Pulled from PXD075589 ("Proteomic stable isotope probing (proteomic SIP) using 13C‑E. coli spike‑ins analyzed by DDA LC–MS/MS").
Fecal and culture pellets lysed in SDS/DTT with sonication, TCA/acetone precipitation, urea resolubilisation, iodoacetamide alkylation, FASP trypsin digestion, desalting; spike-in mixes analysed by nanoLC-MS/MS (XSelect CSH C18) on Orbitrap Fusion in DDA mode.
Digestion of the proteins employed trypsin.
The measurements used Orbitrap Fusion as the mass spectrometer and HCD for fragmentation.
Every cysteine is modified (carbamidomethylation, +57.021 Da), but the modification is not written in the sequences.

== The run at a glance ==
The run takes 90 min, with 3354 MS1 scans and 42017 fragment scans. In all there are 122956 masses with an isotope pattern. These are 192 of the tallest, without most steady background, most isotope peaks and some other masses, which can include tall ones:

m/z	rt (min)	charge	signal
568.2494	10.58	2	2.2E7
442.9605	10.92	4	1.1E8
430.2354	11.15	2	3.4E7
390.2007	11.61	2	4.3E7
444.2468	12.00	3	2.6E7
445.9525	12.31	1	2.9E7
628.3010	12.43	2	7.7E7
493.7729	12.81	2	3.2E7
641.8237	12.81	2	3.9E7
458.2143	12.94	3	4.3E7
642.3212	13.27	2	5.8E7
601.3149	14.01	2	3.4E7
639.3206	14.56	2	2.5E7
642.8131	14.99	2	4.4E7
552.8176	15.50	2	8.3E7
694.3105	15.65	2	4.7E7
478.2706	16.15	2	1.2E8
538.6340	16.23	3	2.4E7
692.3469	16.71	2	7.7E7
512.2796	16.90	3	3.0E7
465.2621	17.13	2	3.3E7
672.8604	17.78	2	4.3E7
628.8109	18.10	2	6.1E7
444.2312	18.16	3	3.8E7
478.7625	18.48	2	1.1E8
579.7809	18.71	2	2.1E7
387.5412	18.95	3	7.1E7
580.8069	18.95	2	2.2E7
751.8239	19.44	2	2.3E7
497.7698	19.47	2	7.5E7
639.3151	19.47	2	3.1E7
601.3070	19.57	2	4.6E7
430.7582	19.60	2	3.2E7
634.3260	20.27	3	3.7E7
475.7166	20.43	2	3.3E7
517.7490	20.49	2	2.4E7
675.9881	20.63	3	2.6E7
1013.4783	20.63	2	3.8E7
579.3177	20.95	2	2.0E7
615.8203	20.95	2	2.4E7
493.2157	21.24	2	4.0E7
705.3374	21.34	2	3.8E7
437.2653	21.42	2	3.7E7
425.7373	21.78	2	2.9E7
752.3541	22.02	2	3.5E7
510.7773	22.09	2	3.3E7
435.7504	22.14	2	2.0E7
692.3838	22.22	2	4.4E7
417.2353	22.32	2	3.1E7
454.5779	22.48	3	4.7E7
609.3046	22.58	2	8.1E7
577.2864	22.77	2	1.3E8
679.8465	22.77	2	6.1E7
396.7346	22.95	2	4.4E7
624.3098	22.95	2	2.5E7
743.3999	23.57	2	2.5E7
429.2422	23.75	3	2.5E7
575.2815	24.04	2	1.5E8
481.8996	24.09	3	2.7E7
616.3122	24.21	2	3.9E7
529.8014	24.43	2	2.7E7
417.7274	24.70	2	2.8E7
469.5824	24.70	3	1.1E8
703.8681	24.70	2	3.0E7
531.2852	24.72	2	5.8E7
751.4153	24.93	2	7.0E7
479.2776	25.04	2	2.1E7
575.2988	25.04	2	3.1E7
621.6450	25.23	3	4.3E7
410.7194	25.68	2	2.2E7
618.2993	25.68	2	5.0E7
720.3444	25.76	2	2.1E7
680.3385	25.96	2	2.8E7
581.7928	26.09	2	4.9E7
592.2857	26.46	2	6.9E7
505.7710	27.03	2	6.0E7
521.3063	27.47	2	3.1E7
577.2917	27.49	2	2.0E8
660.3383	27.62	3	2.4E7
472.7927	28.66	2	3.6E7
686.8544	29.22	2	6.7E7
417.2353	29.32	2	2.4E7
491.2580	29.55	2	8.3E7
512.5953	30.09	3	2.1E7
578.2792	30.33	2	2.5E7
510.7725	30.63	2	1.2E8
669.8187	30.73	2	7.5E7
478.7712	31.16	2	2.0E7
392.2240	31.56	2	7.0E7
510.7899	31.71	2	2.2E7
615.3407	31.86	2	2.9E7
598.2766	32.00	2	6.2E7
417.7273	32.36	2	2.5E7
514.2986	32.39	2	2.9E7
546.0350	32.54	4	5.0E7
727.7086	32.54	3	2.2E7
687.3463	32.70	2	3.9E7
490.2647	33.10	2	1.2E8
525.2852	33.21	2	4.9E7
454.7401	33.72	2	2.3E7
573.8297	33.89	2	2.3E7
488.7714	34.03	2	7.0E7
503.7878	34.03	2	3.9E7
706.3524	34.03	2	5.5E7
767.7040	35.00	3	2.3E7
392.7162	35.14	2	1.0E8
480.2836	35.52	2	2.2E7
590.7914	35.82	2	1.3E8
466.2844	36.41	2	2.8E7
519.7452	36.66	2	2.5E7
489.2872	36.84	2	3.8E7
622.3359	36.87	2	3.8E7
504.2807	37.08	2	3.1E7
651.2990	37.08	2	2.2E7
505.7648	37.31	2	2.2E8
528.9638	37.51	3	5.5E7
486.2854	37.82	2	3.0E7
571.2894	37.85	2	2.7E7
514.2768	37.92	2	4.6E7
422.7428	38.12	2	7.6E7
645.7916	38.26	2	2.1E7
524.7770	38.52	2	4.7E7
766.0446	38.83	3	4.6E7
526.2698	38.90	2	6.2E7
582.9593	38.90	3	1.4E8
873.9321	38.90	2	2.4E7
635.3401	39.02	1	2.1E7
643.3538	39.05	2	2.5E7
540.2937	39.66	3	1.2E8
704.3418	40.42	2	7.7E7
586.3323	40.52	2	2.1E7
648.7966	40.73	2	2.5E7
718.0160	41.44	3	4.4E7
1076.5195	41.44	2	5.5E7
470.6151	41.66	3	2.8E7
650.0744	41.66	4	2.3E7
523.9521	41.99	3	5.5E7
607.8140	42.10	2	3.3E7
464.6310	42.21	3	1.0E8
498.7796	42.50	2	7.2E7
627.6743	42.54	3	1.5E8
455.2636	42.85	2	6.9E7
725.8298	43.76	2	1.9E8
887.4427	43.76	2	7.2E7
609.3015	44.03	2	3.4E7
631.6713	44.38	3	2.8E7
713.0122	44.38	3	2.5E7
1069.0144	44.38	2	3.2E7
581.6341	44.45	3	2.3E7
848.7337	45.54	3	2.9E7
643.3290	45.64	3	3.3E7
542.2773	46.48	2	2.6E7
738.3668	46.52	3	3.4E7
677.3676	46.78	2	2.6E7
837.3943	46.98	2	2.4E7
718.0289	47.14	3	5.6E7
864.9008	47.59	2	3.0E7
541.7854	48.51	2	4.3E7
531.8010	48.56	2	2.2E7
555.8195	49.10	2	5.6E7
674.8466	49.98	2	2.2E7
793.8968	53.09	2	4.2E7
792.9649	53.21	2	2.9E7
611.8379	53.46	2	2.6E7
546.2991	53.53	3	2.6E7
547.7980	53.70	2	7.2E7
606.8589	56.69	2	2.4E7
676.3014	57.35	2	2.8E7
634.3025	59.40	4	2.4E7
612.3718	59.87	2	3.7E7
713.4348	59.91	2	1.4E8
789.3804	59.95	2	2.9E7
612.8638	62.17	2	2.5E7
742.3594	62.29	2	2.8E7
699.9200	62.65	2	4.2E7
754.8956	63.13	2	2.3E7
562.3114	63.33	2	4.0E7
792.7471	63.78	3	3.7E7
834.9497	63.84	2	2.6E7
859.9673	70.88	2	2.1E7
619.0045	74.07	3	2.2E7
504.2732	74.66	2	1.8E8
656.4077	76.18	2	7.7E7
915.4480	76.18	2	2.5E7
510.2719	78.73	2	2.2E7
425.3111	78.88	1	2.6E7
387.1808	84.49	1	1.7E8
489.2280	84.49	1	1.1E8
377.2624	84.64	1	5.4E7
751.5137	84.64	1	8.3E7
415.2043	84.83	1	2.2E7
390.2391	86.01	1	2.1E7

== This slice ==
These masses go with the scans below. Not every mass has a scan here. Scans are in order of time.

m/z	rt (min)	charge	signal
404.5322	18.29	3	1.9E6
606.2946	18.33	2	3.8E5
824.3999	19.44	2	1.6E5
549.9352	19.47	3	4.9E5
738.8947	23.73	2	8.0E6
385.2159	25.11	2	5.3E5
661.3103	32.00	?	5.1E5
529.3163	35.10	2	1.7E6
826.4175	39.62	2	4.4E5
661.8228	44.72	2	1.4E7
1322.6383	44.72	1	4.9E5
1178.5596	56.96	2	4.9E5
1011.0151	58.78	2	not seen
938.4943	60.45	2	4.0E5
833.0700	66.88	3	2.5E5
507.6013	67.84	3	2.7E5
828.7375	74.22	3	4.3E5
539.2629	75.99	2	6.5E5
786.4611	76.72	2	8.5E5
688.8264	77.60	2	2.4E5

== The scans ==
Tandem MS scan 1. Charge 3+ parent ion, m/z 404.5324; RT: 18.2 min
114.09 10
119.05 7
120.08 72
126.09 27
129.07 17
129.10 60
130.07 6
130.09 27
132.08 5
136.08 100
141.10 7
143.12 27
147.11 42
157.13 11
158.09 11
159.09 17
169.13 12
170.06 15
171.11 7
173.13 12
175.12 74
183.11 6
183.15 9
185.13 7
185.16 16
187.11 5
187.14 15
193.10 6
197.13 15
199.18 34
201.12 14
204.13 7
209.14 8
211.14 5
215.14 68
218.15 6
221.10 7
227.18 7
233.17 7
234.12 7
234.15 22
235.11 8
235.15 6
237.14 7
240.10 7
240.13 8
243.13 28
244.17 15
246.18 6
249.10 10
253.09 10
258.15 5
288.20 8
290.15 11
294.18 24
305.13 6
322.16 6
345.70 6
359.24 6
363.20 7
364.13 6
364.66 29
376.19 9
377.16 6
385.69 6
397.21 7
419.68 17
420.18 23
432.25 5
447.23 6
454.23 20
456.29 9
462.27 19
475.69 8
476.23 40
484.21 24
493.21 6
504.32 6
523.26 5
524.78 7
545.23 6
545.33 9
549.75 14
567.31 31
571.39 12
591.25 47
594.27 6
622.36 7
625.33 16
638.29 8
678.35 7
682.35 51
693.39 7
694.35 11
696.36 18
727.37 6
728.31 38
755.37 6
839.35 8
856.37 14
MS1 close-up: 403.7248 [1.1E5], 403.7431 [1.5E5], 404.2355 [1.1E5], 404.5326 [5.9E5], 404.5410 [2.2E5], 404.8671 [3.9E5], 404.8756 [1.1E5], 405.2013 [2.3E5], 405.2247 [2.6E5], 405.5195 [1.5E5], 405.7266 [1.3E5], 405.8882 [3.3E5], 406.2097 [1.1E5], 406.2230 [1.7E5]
Rank 1: ILEQHDWDR (0.99)
Ions assigned:
158.09 → y1-NH3
159.09 → imm. W
175.12 → y1
199.18 → a2
227.18 → b2
290.15 → y2
364.66 → y5++
419.68 → y6-H2O++
420.18 → y6-NH3++
476.23 → y3
484.21 → y7-H2O++
493.21 → y7++
549.75 → y8++
591.25 → y4
728.31 → y5
839.35 → y6-NH3
856.37 → y6

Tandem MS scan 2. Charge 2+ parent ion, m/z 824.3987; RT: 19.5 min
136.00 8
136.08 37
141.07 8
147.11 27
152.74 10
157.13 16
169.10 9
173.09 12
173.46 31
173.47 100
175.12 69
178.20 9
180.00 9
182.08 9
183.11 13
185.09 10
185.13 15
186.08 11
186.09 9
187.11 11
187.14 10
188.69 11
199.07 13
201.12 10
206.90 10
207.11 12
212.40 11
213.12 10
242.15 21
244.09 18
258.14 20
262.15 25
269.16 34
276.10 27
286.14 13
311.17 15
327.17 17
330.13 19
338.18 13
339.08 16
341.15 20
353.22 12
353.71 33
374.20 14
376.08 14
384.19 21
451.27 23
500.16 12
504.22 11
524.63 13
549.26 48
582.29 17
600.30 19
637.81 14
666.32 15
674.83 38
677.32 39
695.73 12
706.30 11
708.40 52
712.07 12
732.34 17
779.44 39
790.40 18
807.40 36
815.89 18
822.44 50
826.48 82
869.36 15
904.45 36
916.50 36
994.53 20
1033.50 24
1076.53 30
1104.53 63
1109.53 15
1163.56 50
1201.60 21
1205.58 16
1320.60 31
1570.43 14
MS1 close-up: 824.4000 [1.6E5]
Rank 1: LADGQSCHAGSIIYR (0.99)
Ions assigned:
136.08 → imm. Y
157.13 → a2
175.12 → y1
185.13 → b2
244.09 → int ADG
258.14 → int GSI
338.18 → y2
451.27 → y3
582.29 → y10++
637.81 → y11-NH3++
666.32 → y12-NH3++
674.83 → y12++
708.40 → y6
732.34 → y13++
779.44 → y7
815.89 → precursor-NH3++
869.36 → b8
916.50 → y8
1076.53 → y9
1163.56 → y10

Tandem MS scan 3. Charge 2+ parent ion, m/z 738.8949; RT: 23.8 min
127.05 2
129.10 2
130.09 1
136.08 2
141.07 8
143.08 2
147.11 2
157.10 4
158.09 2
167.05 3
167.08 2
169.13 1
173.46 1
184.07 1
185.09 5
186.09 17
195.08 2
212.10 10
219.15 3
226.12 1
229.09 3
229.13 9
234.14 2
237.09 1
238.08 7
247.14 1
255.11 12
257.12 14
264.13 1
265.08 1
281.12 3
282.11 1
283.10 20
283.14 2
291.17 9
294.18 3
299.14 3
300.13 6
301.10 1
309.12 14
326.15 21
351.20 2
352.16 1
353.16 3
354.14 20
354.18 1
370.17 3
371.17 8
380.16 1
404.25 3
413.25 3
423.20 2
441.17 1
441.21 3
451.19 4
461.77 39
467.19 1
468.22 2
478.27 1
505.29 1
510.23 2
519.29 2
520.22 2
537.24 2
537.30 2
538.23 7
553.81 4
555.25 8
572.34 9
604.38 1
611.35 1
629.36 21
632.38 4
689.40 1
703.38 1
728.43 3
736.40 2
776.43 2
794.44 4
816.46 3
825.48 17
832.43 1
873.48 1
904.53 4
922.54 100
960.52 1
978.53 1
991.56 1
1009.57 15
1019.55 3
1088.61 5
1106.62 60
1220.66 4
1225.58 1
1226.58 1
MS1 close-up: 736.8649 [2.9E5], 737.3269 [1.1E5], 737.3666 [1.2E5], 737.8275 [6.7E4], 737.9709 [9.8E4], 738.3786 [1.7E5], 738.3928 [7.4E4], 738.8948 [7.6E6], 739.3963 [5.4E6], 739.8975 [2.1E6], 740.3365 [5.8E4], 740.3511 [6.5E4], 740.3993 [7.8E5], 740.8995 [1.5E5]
Rank 1: GGAANPSPPVGPALGSK (0.99)
Ions assigned:
129.10 → y1-H2O
130.09 → y1-NH3
143.08 → int AA
147.11 → y1
157.10 → int VG
158.09 → a3
167.08 → int PS-H2O
185.09 → int PS
186.09 → b3
212.10 → int NP
226.12 → int GPA
229.13 → a4
234.14 → y2
257.12 → b4
281.12 → int NPS-H2O
283.14 → int ANP
291.17 → y3
294.18 → int PPV
299.14 → int NPS
351.20 → int PPVG
353.16 → b5-H2O
354.14 → b5-NH3
354.18 → int AANP
370.17 → int ANPS
371.17 → b5
404.25 → y4
413.25 → y9++
451.19 → b6-NH3
461.77 → y10++
468.22 → b6
478.27 → int PSPPV
505.29 → y11++
519.29 → int PPVGPA
537.24 → b7-H2O
538.23 → b7-NH3
553.81 → y12++
555.25 → b7
572.34 → y6
611.35 → y7-H2O
629.36 → y7
728.43 → y8
825.48 → y9
904.53 → y10-H2O
922.54 → y10
991.56 → y11-H2O
1009.57 → y11
1088.61 → y12-H2O
1106.62 → y12
1220.66 → y13

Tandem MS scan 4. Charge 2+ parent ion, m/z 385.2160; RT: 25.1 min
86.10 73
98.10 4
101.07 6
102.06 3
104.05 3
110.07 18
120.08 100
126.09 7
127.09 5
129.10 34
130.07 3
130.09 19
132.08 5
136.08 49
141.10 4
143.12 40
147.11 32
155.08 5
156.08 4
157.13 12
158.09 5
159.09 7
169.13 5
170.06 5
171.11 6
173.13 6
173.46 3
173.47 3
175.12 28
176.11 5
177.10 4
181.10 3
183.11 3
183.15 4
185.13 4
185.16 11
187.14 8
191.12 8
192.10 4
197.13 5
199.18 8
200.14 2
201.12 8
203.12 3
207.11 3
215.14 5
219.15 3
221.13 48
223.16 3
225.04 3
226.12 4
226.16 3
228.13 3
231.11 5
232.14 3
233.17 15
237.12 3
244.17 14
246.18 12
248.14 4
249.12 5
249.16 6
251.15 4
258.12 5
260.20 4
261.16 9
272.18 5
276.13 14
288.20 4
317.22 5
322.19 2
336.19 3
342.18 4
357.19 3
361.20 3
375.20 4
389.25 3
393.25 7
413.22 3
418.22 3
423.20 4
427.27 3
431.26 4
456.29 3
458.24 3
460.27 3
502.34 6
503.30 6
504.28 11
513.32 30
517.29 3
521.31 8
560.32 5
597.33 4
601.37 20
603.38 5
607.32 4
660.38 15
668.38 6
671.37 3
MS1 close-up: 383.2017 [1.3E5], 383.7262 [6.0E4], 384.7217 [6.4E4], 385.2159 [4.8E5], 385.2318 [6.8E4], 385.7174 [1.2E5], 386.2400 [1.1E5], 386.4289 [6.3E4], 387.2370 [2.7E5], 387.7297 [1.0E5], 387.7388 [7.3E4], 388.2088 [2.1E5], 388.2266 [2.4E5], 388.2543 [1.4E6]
Rank 1: not identified

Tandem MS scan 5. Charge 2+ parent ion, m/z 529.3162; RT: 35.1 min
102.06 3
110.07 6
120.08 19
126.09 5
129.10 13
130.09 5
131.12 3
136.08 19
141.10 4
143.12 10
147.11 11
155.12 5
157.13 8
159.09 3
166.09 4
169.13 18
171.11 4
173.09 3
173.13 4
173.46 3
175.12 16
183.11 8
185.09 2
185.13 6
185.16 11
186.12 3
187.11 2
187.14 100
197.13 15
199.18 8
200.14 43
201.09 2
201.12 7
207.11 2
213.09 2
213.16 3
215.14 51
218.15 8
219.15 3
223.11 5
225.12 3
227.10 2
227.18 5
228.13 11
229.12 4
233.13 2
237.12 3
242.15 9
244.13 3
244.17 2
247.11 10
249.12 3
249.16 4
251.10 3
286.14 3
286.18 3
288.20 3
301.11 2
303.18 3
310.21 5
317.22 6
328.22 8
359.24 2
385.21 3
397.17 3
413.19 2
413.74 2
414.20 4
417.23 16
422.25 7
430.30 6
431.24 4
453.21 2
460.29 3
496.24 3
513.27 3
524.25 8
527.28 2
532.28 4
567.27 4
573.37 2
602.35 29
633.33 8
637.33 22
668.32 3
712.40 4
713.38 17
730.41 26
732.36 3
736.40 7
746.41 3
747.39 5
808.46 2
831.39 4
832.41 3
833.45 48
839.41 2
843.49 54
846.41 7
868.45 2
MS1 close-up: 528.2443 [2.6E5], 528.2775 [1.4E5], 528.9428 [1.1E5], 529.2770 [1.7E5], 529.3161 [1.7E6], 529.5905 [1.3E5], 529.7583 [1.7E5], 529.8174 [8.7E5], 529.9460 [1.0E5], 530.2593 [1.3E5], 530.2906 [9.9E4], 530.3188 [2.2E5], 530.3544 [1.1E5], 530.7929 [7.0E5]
Rank 1: TLLQGDLVAK (0.99)
Ions assigned:
129.10 → y1-H2O
130.09 → y1-NH3
143.12 → int VA-CO
147.11 → y1
171.11 → int VA
185.16 → int LV-CO
187.14 → a2
197.13 → b2-H2O
199.18 → int LL-CO
200.14 → y2-H2O
201.12 → y2-NH3
213.16 → int LV
215.14 → b2
218.15 → y2
227.18 → int LL
229.12 → int DL
242.15 → int LQ
286.14 → int GDL
301.11 → int QGD
310.21 → b3-H2O
317.22 → y3
328.22 → b3
385.21 → int GDLV
413.74 → y8-NH3++
414.20 → int LQGD
422.25 → y8++
430.30 → y4
602.35 → y6
712.40 → y7-H2O
713.38 → y7-NH3
730.41 → y7
843.49 → y8

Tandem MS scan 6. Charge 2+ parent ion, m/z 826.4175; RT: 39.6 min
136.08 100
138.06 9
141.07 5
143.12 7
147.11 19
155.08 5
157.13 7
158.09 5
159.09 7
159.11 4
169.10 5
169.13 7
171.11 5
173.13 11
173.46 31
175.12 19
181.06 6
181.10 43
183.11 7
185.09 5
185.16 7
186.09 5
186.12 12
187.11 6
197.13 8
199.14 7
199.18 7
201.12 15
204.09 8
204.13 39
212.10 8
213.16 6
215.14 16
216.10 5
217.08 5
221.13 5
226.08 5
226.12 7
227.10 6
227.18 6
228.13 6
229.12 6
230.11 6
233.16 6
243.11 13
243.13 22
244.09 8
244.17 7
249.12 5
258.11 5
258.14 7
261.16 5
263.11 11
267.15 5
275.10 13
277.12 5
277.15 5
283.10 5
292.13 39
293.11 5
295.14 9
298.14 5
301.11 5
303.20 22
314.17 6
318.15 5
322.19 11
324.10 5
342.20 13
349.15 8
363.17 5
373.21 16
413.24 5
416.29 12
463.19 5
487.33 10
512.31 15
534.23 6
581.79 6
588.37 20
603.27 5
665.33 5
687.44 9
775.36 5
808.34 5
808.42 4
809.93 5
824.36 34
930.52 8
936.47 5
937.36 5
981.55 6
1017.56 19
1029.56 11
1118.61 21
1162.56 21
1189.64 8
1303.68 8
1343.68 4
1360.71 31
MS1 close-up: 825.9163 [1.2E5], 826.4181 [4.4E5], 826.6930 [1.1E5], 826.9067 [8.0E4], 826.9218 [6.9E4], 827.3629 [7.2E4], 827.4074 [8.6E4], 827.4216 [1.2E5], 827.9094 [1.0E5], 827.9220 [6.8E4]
Rank 1: YQGNATSNEVTALVGK (0.99)
Ions assigned:
136.08 → imm. Y
147.11 → y1
186.12 → y2-H2O
187.11 → y2-NH3
204.13 → y2
243.11 → int GNA
275.10 → b2-NH3
292.13 → b2
303.20 → y3
349.15 → b3
416.29 → y4
463.19 → b4
487.33 → y5
534.23 → b5
588.37 → y6
687.44 → y7
930.52 → y9
1017.56 → y10
1118.61 → y11
1189.64 → y12
1303.68 → y13
1343.68 → y14-NH3
1360.71 → y14

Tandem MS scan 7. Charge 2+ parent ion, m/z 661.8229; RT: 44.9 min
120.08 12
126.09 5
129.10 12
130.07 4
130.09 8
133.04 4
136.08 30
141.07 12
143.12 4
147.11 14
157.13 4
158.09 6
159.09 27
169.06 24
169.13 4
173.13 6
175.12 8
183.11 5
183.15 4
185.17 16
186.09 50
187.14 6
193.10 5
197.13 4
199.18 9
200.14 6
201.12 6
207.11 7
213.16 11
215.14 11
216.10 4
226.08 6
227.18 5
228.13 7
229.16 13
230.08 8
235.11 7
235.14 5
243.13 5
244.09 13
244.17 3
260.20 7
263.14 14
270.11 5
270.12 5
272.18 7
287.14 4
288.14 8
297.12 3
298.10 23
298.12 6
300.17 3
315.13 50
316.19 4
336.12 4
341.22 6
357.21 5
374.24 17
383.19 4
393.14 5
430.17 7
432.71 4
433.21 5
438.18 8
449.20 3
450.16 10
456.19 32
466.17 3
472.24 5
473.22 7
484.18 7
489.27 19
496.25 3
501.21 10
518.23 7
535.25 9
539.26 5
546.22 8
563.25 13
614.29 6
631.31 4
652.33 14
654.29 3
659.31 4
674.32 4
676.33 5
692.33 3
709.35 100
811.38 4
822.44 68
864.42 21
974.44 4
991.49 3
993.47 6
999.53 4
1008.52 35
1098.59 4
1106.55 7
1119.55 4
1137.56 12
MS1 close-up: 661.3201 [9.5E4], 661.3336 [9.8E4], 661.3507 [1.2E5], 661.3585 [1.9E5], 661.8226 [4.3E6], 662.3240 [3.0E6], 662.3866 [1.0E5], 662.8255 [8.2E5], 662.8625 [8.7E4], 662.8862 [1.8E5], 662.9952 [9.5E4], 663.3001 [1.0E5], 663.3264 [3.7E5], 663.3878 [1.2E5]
Rank 1: ANEWLGYDNIK (0.99)
Ions assigned:
129.10 → y1-H2O
130.09 → y1-NH3
136.08 → imm. Y
147.11 → y1
158.09 → a2
159.09 → imm. W
169.06 → b2-NH3
186.09 → b2
200.14 → int NI-CO
216.10 → int NE-CO
226.08 → int NE-H2O
228.13 → int NI
230.08 → int DN
244.09 → int NE
260.20 → y2
272.18 → int WL-CO
287.14 → a3
297.12 → b3-H2O
298.10 → b3-NH3
300.17 → int WL
315.13 → b3
336.12 → int GYD
357.21 → y3-NH3
374.24 → y3
393.14 → int YDN
430.17 → int NEW
449.20 → int LGYD
450.16 → int GYDN
472.24 → y4-NH3
473.22 → a4
484.18 → b4-NH3
489.27 → y4
496.25 → y8-NH3++
501.21 → b4
614.29 → b5
652.33 → y5
654.29 → b6-NH3
692.33 → y6-NH3
709.35 → y6
822.44 → y7
991.49 → y8-NH3
1008.52 → y8
1119.55 → y9-H2O
1137.56 → y9

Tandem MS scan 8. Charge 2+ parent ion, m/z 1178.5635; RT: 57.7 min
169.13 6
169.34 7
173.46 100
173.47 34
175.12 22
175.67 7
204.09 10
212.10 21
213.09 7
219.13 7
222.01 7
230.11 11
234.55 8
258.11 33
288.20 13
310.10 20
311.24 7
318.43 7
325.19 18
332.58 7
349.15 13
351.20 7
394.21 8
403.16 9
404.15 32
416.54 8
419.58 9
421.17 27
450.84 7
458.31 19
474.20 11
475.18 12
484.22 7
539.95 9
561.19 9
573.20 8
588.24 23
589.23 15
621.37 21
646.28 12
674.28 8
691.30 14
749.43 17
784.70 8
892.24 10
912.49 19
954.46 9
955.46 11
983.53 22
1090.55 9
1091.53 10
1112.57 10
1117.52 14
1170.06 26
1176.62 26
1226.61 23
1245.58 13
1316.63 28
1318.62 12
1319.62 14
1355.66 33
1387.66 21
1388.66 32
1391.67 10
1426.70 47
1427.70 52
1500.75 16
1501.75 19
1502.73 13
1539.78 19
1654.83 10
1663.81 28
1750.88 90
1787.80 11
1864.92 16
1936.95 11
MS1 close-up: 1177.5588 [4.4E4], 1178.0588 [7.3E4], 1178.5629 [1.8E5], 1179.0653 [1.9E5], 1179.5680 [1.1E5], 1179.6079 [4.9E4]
Rank 1: QEYANPNLAENEAYQYAVIR (0.99)
Ions assigned:
175.12 → y1
212.10 → int NP
230.11 → a2
258.11 → b2
288.20 → y2
325.19 → int PNL
349.15 → int YAN
403.16 → b3-H2O
404.15 → b3-NH3
421.17 → b3
458.31 → y4
474.20 → b4-H2O
475.18 → b4-NH3
588.24 → b5-H2O
589.23 → b5-NH3
621.37 → y5
749.43 → y6
912.49 → y7
983.53 → y8
1112.57 → y9
1170.06 → precursor-NH3++
1226.61 → y10
1355.66 → y11
1426.70 → y12
1427.70 → y12 isotope
1539.78 → y13
1750.88 → y15
1864.92 → y16
Likely also present: YDANNIYLAAQYTQTYNATR, charge 2, m/z 1177.56; its peaks: b6 691.30, y10 1245.58, y11 1316.63, y12 1387.66, y13 1500.75, y14 1663.81

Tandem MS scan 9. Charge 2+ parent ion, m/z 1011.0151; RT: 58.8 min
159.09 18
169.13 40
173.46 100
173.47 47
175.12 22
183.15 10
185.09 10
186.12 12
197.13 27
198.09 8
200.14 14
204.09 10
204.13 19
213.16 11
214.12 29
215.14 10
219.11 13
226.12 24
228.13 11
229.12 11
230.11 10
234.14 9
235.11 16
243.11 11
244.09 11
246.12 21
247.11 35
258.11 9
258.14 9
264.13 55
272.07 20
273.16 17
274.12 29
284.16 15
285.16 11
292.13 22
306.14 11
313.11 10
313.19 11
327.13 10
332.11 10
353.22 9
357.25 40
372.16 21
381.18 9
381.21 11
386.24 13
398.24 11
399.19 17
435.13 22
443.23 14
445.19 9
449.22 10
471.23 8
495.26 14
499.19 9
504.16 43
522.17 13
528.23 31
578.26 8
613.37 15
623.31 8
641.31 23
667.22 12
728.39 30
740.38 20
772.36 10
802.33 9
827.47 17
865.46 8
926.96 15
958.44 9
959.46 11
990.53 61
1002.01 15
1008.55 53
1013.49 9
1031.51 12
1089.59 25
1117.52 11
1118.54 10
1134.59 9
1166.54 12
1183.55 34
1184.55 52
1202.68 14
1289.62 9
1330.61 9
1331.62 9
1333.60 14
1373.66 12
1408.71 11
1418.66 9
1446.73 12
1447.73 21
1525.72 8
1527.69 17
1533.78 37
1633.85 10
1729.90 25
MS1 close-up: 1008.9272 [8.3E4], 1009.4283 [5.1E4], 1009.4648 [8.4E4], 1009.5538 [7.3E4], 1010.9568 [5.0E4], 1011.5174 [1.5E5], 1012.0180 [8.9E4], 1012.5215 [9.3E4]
Rank 1: QYPVSDELVYVDQQPLK (0.99)
Ions assigned:
264.13 → a2
274.12 → b2-H2O
284.16 → int PVS
292.13 → b2
332.11 → int SDE
357.25 → y3
372.16 → b3-NH3
399.19 → int PVSD
445.19 → int SDEL
471.23 → b4-NH3
528.23 → int PVSDE
613.37 → y5
641.31 → int PVSDEL
728.39 → y6
802.33 → b7-NH3
827.47 → y7
865.46 → y15++
990.53 → y8
1002.01 → precursor-H2O++
1013.49 → b9-H2O
1031.51 → b9
1089.59 → y9
1202.68 → y10
1533.78 → y13
1729.90 → y15

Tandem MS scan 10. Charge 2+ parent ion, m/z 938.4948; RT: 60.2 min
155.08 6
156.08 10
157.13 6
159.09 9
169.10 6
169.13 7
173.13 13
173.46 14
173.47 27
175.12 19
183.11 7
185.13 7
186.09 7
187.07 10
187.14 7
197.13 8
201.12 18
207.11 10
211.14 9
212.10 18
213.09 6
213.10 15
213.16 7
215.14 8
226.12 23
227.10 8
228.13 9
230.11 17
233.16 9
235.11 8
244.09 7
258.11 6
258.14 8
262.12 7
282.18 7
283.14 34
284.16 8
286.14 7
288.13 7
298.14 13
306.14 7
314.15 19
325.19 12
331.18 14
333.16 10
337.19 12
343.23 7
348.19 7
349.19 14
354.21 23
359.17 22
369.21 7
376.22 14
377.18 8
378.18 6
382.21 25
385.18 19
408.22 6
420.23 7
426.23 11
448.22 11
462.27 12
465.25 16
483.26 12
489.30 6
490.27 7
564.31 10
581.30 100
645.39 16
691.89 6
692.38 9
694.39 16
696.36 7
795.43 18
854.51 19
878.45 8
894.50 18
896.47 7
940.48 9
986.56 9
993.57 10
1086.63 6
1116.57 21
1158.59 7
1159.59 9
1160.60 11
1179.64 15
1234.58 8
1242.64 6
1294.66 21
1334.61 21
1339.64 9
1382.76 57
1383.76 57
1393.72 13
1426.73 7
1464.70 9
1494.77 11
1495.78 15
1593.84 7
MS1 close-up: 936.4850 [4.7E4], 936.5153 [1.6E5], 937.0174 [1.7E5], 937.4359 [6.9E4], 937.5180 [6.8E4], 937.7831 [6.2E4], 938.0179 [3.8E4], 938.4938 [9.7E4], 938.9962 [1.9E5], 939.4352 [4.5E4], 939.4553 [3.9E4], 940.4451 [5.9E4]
Rank 1: GPQVTVDGEVVTLPVATGH (0.99)
Ions assigned:
155.08 → b2
156.08 → y1
212.10 → int ATG-H2O
213.10 → y2
230.11 → int ATG
283.14 → b3
286.14 → int GEV
314.15 → y3
325.19 → int PQV
354.21 → a4
369.21 → int PVAT
382.21 → b4
385.18 → y4
426.23 → int PQVT
465.25 → b5-H2O
483.26 → b5
564.31 → b6-H2O
581.30 → y6
694.39 → y7
795.43 → y8
894.50 → y9
993.57 → y10
1179.64 → y12
1294.66 → y13
1393.72 → y14
1494.77 → y15
1495.78 → y15 isotope
1593.84 → y16

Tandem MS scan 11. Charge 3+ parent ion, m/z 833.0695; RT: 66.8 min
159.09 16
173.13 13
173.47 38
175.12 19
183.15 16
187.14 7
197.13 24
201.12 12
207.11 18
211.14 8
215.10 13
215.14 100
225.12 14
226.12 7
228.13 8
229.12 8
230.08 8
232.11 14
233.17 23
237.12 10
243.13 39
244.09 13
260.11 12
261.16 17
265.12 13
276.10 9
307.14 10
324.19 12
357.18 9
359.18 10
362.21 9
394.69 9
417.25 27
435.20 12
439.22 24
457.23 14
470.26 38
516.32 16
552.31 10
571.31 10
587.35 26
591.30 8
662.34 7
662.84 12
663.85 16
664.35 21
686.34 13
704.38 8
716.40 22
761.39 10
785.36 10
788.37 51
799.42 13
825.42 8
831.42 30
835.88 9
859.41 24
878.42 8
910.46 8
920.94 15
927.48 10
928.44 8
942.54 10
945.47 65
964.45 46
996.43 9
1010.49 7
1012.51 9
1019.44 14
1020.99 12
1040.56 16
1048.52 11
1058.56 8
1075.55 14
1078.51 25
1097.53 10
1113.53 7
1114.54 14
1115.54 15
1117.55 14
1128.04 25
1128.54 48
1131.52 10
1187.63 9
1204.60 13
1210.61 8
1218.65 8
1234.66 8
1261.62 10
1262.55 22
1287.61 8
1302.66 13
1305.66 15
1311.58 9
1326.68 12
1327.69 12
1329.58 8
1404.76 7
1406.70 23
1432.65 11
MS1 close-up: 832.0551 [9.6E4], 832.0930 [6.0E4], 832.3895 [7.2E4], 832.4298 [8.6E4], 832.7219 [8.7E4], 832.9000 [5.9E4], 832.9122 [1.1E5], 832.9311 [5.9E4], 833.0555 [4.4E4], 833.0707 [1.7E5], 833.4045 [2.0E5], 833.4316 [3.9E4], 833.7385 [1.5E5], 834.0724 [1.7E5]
Rank 1: EIVDISGLTHGIGWCAPQQGACK (0.99)
Ions assigned:
159.09 → imm. W
215.14 → a2
225.12 → b2-H2O
228.13 → int GIG
243.13 → b2
307.14 → y2
324.19 → b3-H2O
394.69 → y7++
435.20 → y4
439.22 → b4-H2O
457.23 → b4
552.31 → b5-H2O
785.36 → y14++
788.37 → y7
835.88 → y15++
859.41 → y8
920.94 → y17++
964.45 → y18++
1019.44 → y9
1020.99 → y19++
1078.51 → y20++
1128.04 → y21++
1128.54 → y21++ isotope
1262.55 → y11
1432.65 → y13

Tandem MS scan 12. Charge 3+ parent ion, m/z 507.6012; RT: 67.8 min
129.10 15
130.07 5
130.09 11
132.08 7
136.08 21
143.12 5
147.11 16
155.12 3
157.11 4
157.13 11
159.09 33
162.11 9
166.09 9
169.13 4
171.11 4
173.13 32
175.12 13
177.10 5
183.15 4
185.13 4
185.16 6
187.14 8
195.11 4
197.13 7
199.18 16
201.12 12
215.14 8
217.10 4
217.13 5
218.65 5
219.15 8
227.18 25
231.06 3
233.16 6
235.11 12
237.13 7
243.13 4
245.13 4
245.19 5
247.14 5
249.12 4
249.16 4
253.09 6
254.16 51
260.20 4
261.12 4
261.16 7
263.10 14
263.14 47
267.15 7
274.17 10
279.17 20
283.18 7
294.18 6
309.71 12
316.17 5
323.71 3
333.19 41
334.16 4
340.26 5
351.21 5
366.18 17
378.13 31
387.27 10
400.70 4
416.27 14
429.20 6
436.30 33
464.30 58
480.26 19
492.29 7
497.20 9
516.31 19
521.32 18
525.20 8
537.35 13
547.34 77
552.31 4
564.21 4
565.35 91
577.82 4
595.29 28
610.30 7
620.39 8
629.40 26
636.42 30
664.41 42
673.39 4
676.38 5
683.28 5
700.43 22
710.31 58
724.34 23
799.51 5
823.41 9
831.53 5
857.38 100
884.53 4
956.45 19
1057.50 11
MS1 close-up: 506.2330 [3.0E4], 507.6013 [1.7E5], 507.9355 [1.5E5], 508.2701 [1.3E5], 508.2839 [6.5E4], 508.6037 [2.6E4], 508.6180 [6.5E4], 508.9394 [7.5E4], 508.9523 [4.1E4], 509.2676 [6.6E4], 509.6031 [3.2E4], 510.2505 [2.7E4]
Rank 1: RPPITVFDDFWK (0.99)
Ions assigned:
129.10 → y1-H2O
130.09 → y1-NH3
147.11 → y1
159.09 → imm. W
173.13 → int TV-CO
187.14 → int IT-CO
195.11 → int PP
197.13 → int IT-H2O
201.12 → int TV
215.14 → int IT
219.15 → int VF-CO
231.06 → int DD
235.11 → int FD-CO
237.13 → b2-NH3
247.14 → int VF
254.16 → b2
263.10 → int FD
274.17 → b5-H2O++
283.18 → b5++
316.17 → y2-NH3
323.71 → b6-H2O++
333.19 → y2
334.16 → int FW
351.21 → b3
378.13 → int FDD
429.20 → y6++
436.30 → a4
464.30 → b4
480.26 → y3
525.20 → int FDDF
537.35 → a5
547.34 → b5-H2O
564.21 → int DDFW
565.35 → b5
595.29 → y4
636.42 → a6
664.41 → b6
710.31 → y5
857.38 → y6
956.45 → y7
1057.50 → y8

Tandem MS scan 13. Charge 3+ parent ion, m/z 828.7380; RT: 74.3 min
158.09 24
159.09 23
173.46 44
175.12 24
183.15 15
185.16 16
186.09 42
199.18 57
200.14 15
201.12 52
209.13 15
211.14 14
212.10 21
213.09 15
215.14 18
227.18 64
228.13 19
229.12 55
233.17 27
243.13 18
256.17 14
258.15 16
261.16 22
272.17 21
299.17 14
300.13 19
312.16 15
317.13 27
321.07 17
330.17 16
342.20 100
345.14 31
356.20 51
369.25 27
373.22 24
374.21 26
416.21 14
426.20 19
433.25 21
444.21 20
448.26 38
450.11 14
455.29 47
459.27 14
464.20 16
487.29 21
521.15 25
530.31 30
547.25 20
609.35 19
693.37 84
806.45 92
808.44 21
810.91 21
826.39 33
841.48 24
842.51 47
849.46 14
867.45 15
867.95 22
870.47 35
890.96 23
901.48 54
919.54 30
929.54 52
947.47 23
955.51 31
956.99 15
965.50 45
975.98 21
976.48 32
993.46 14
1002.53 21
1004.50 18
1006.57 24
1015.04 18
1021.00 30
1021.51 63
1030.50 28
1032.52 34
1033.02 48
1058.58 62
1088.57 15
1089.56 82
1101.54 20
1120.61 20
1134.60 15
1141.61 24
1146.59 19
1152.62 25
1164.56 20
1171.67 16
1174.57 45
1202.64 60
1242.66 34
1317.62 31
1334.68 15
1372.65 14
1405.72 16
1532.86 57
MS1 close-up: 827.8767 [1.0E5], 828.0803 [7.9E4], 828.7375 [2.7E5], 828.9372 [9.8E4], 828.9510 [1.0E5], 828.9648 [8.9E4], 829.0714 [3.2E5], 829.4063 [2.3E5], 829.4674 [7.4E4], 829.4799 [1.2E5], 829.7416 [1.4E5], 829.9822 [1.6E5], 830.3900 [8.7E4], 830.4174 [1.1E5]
Rank 1: GTADVFCINTYTSVFAQHVTPR (0.99)
Ions assigned:
158.09 → y1-NH3
175.12 → y1
212.10 → b3-H2O
228.13 → y4-NH3++
272.17 → y2
345.14 → b4
356.20 → y3-NH3
373.22 → y3
416.21 → a5
426.20 → b5-H2O
444.21 → b5
609.35 → y5
808.44 → y7
810.91 → y14++
867.45 → y15++
867.95 → y15++ isotope
947.47 → y16++
955.51 → y8
1021.00 → y17++
1021.51 → y17++ isotope
1141.61 → y10
1242.66 → y11
1405.72 → y12

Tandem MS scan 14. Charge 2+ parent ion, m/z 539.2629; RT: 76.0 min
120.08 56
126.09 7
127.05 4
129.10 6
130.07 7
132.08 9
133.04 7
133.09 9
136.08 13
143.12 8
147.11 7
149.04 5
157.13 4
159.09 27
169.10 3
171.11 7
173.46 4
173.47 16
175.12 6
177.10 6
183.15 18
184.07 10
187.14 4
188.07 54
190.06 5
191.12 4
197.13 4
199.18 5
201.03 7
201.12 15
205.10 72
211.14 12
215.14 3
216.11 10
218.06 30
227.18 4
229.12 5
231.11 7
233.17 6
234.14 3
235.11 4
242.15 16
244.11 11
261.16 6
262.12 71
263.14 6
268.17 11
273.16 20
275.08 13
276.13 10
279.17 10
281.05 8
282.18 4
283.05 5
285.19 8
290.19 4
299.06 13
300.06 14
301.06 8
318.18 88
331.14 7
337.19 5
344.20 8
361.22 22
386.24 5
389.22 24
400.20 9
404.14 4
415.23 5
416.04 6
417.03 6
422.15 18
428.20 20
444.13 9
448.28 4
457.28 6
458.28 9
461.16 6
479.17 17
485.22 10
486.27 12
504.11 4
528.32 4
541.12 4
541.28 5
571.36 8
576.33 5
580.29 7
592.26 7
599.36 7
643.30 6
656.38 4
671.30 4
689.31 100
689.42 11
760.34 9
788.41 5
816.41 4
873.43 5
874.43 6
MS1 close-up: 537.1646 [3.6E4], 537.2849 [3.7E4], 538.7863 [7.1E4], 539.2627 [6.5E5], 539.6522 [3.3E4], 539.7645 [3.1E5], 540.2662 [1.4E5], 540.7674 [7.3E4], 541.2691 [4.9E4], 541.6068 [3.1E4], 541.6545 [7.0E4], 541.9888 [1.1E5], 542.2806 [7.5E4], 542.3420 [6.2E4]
Rank 1: FGLAPLGCGW (0.99)
Ions assigned:
120.08 → imm. F
133.04 → imm. C(cam)
143.12 → int GL-CO
159.09 → imm. W
169.10 → int AP
171.11 → int GL
177.10 → a2
183.15 → int PL-CO
190.06 → int GC-CO
205.10 → b2
211.14 → int PL
218.06 → int GC
242.15 → int GLA
244.11 → y2-H2O
262.12 → y2
268.17 → int PLG
275.08 → int GCG
282.18 → int LAP
290.19 → a3
318.18 → b3
331.14 → int LGC
361.22 → a4
389.22 → b4
404.14 → y3-H2O
422.15 → y3
428.20 → int PLGC
458.28 → a5
461.16 → y4-H2O
479.17 → y4
485.22 → int PLGCG
486.27 → b5
571.36 → a6
592.26 → y5
599.36 → b6
656.38 → b7
689.31 → y6
760.34 → y7
788.41 → a8
816.41 → b8
873.43 → b9

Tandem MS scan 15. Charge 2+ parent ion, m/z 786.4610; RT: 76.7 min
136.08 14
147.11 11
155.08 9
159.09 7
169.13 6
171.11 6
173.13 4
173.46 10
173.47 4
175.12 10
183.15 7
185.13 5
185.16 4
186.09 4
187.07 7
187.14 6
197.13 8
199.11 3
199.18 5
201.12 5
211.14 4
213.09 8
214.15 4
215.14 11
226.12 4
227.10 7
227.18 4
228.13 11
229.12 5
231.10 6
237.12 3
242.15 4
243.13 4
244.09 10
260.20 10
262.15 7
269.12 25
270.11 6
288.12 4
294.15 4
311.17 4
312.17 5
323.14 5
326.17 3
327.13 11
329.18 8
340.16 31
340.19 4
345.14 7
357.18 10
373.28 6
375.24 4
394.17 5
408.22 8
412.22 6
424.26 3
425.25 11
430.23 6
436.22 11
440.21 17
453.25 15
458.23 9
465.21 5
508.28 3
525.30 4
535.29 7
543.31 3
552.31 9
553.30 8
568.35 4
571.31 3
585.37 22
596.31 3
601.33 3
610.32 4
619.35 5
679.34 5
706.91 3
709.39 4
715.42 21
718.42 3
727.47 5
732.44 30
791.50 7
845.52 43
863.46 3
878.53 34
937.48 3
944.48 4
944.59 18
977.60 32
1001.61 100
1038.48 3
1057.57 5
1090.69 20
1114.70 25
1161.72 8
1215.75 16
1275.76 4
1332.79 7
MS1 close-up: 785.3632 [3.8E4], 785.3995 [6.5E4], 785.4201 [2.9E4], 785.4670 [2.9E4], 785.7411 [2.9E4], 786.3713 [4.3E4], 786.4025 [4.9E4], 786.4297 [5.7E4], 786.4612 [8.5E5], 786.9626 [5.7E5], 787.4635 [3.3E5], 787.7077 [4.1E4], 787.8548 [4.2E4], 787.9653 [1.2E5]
Rank 1: LGGETIGVIFPILSR (0.99)
Ions assigned:
171.11 → b2
175.12 → y1
228.13 → b3
244.09 → int GGE
262.15 → y2
270.11 → int GET-H2O
288.12 → int GET
329.18 → a4
345.14 → int GGET
357.18 → b4
375.24 → y3
430.23 → a5
440.21 → b5-H2O
458.23 → b5
543.31 → a6
553.30 → b6-H2O
568.35 → y5-NH3
571.31 → b6
585.37 → y5
610.32 → b7-H2O
709.39 → b8-H2O
732.44 → y6
845.52 → y7
944.59 → y8
1001.61 → y9
1114.70 → y10
1215.75 → y11

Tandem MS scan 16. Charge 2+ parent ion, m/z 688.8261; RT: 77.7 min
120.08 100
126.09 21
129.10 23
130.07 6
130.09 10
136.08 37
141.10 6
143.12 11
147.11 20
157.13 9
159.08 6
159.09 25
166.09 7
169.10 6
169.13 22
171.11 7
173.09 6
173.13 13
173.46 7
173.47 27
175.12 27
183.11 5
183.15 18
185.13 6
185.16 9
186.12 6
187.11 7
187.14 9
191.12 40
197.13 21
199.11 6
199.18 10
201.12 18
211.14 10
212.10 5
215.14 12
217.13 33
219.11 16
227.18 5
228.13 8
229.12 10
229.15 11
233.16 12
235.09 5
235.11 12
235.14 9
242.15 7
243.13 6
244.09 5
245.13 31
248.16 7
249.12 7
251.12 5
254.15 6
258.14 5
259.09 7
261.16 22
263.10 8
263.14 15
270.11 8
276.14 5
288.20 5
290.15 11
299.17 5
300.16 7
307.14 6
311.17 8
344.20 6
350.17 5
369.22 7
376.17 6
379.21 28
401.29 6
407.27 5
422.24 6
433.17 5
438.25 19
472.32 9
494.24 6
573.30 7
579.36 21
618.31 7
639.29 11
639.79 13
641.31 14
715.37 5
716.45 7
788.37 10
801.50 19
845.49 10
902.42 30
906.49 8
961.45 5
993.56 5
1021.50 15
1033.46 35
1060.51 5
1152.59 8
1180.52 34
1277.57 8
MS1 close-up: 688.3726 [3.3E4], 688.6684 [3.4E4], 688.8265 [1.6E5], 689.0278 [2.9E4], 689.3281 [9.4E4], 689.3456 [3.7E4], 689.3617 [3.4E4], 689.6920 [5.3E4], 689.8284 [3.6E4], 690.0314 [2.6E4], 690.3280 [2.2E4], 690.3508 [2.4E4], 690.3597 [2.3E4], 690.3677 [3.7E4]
Rank 1: VPFMNFFDGFR (0.99)
Ions assigned:
120.08 → imm. F
169.13 → a2
175.12 → y1
197.13 → b2
344.20 → b3
376.17 → int PFM
379.21 → y3
494.24 → y4
639.29 → y10++
639.79 → y10++ isotope
641.31 → y5
788.37 → y6
902.42 → y7
1033.46 → y8
1180.52 → y9
1277.57 → y10

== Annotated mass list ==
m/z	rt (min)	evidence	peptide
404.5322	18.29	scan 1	ILEQHDWDR
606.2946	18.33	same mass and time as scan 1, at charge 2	ILEQHDWDR
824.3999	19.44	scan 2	LADGQSCHAGSIIYR
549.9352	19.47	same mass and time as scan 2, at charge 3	LADGQSCHAGSIIYR
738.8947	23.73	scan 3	GGAANPSPPVGPALGSK
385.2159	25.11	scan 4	no label
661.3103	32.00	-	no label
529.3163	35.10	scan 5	TLLQGDLVAK
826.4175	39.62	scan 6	YQGNATSNEVTALVGK
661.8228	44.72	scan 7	ANEWLGYDNIK
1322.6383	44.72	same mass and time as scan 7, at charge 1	ANEWLGYDNIK
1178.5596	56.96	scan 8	QEYANPNLAENEAYQYAVIR
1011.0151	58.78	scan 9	QYPVSDELVYVDQQPLK
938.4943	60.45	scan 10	GPQVTVDGEVVTLPVATGH
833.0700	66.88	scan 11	EIVDISGLTHGIGWCAPQQGACK
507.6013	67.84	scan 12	RPPITVFDDFWK
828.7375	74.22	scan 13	GTADVFCINTYTSVFAQHVTPR
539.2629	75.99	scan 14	FGLAPLGCGW
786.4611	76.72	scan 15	LGGETIGVIFPILSR
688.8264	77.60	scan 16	VPFMNFFDGFR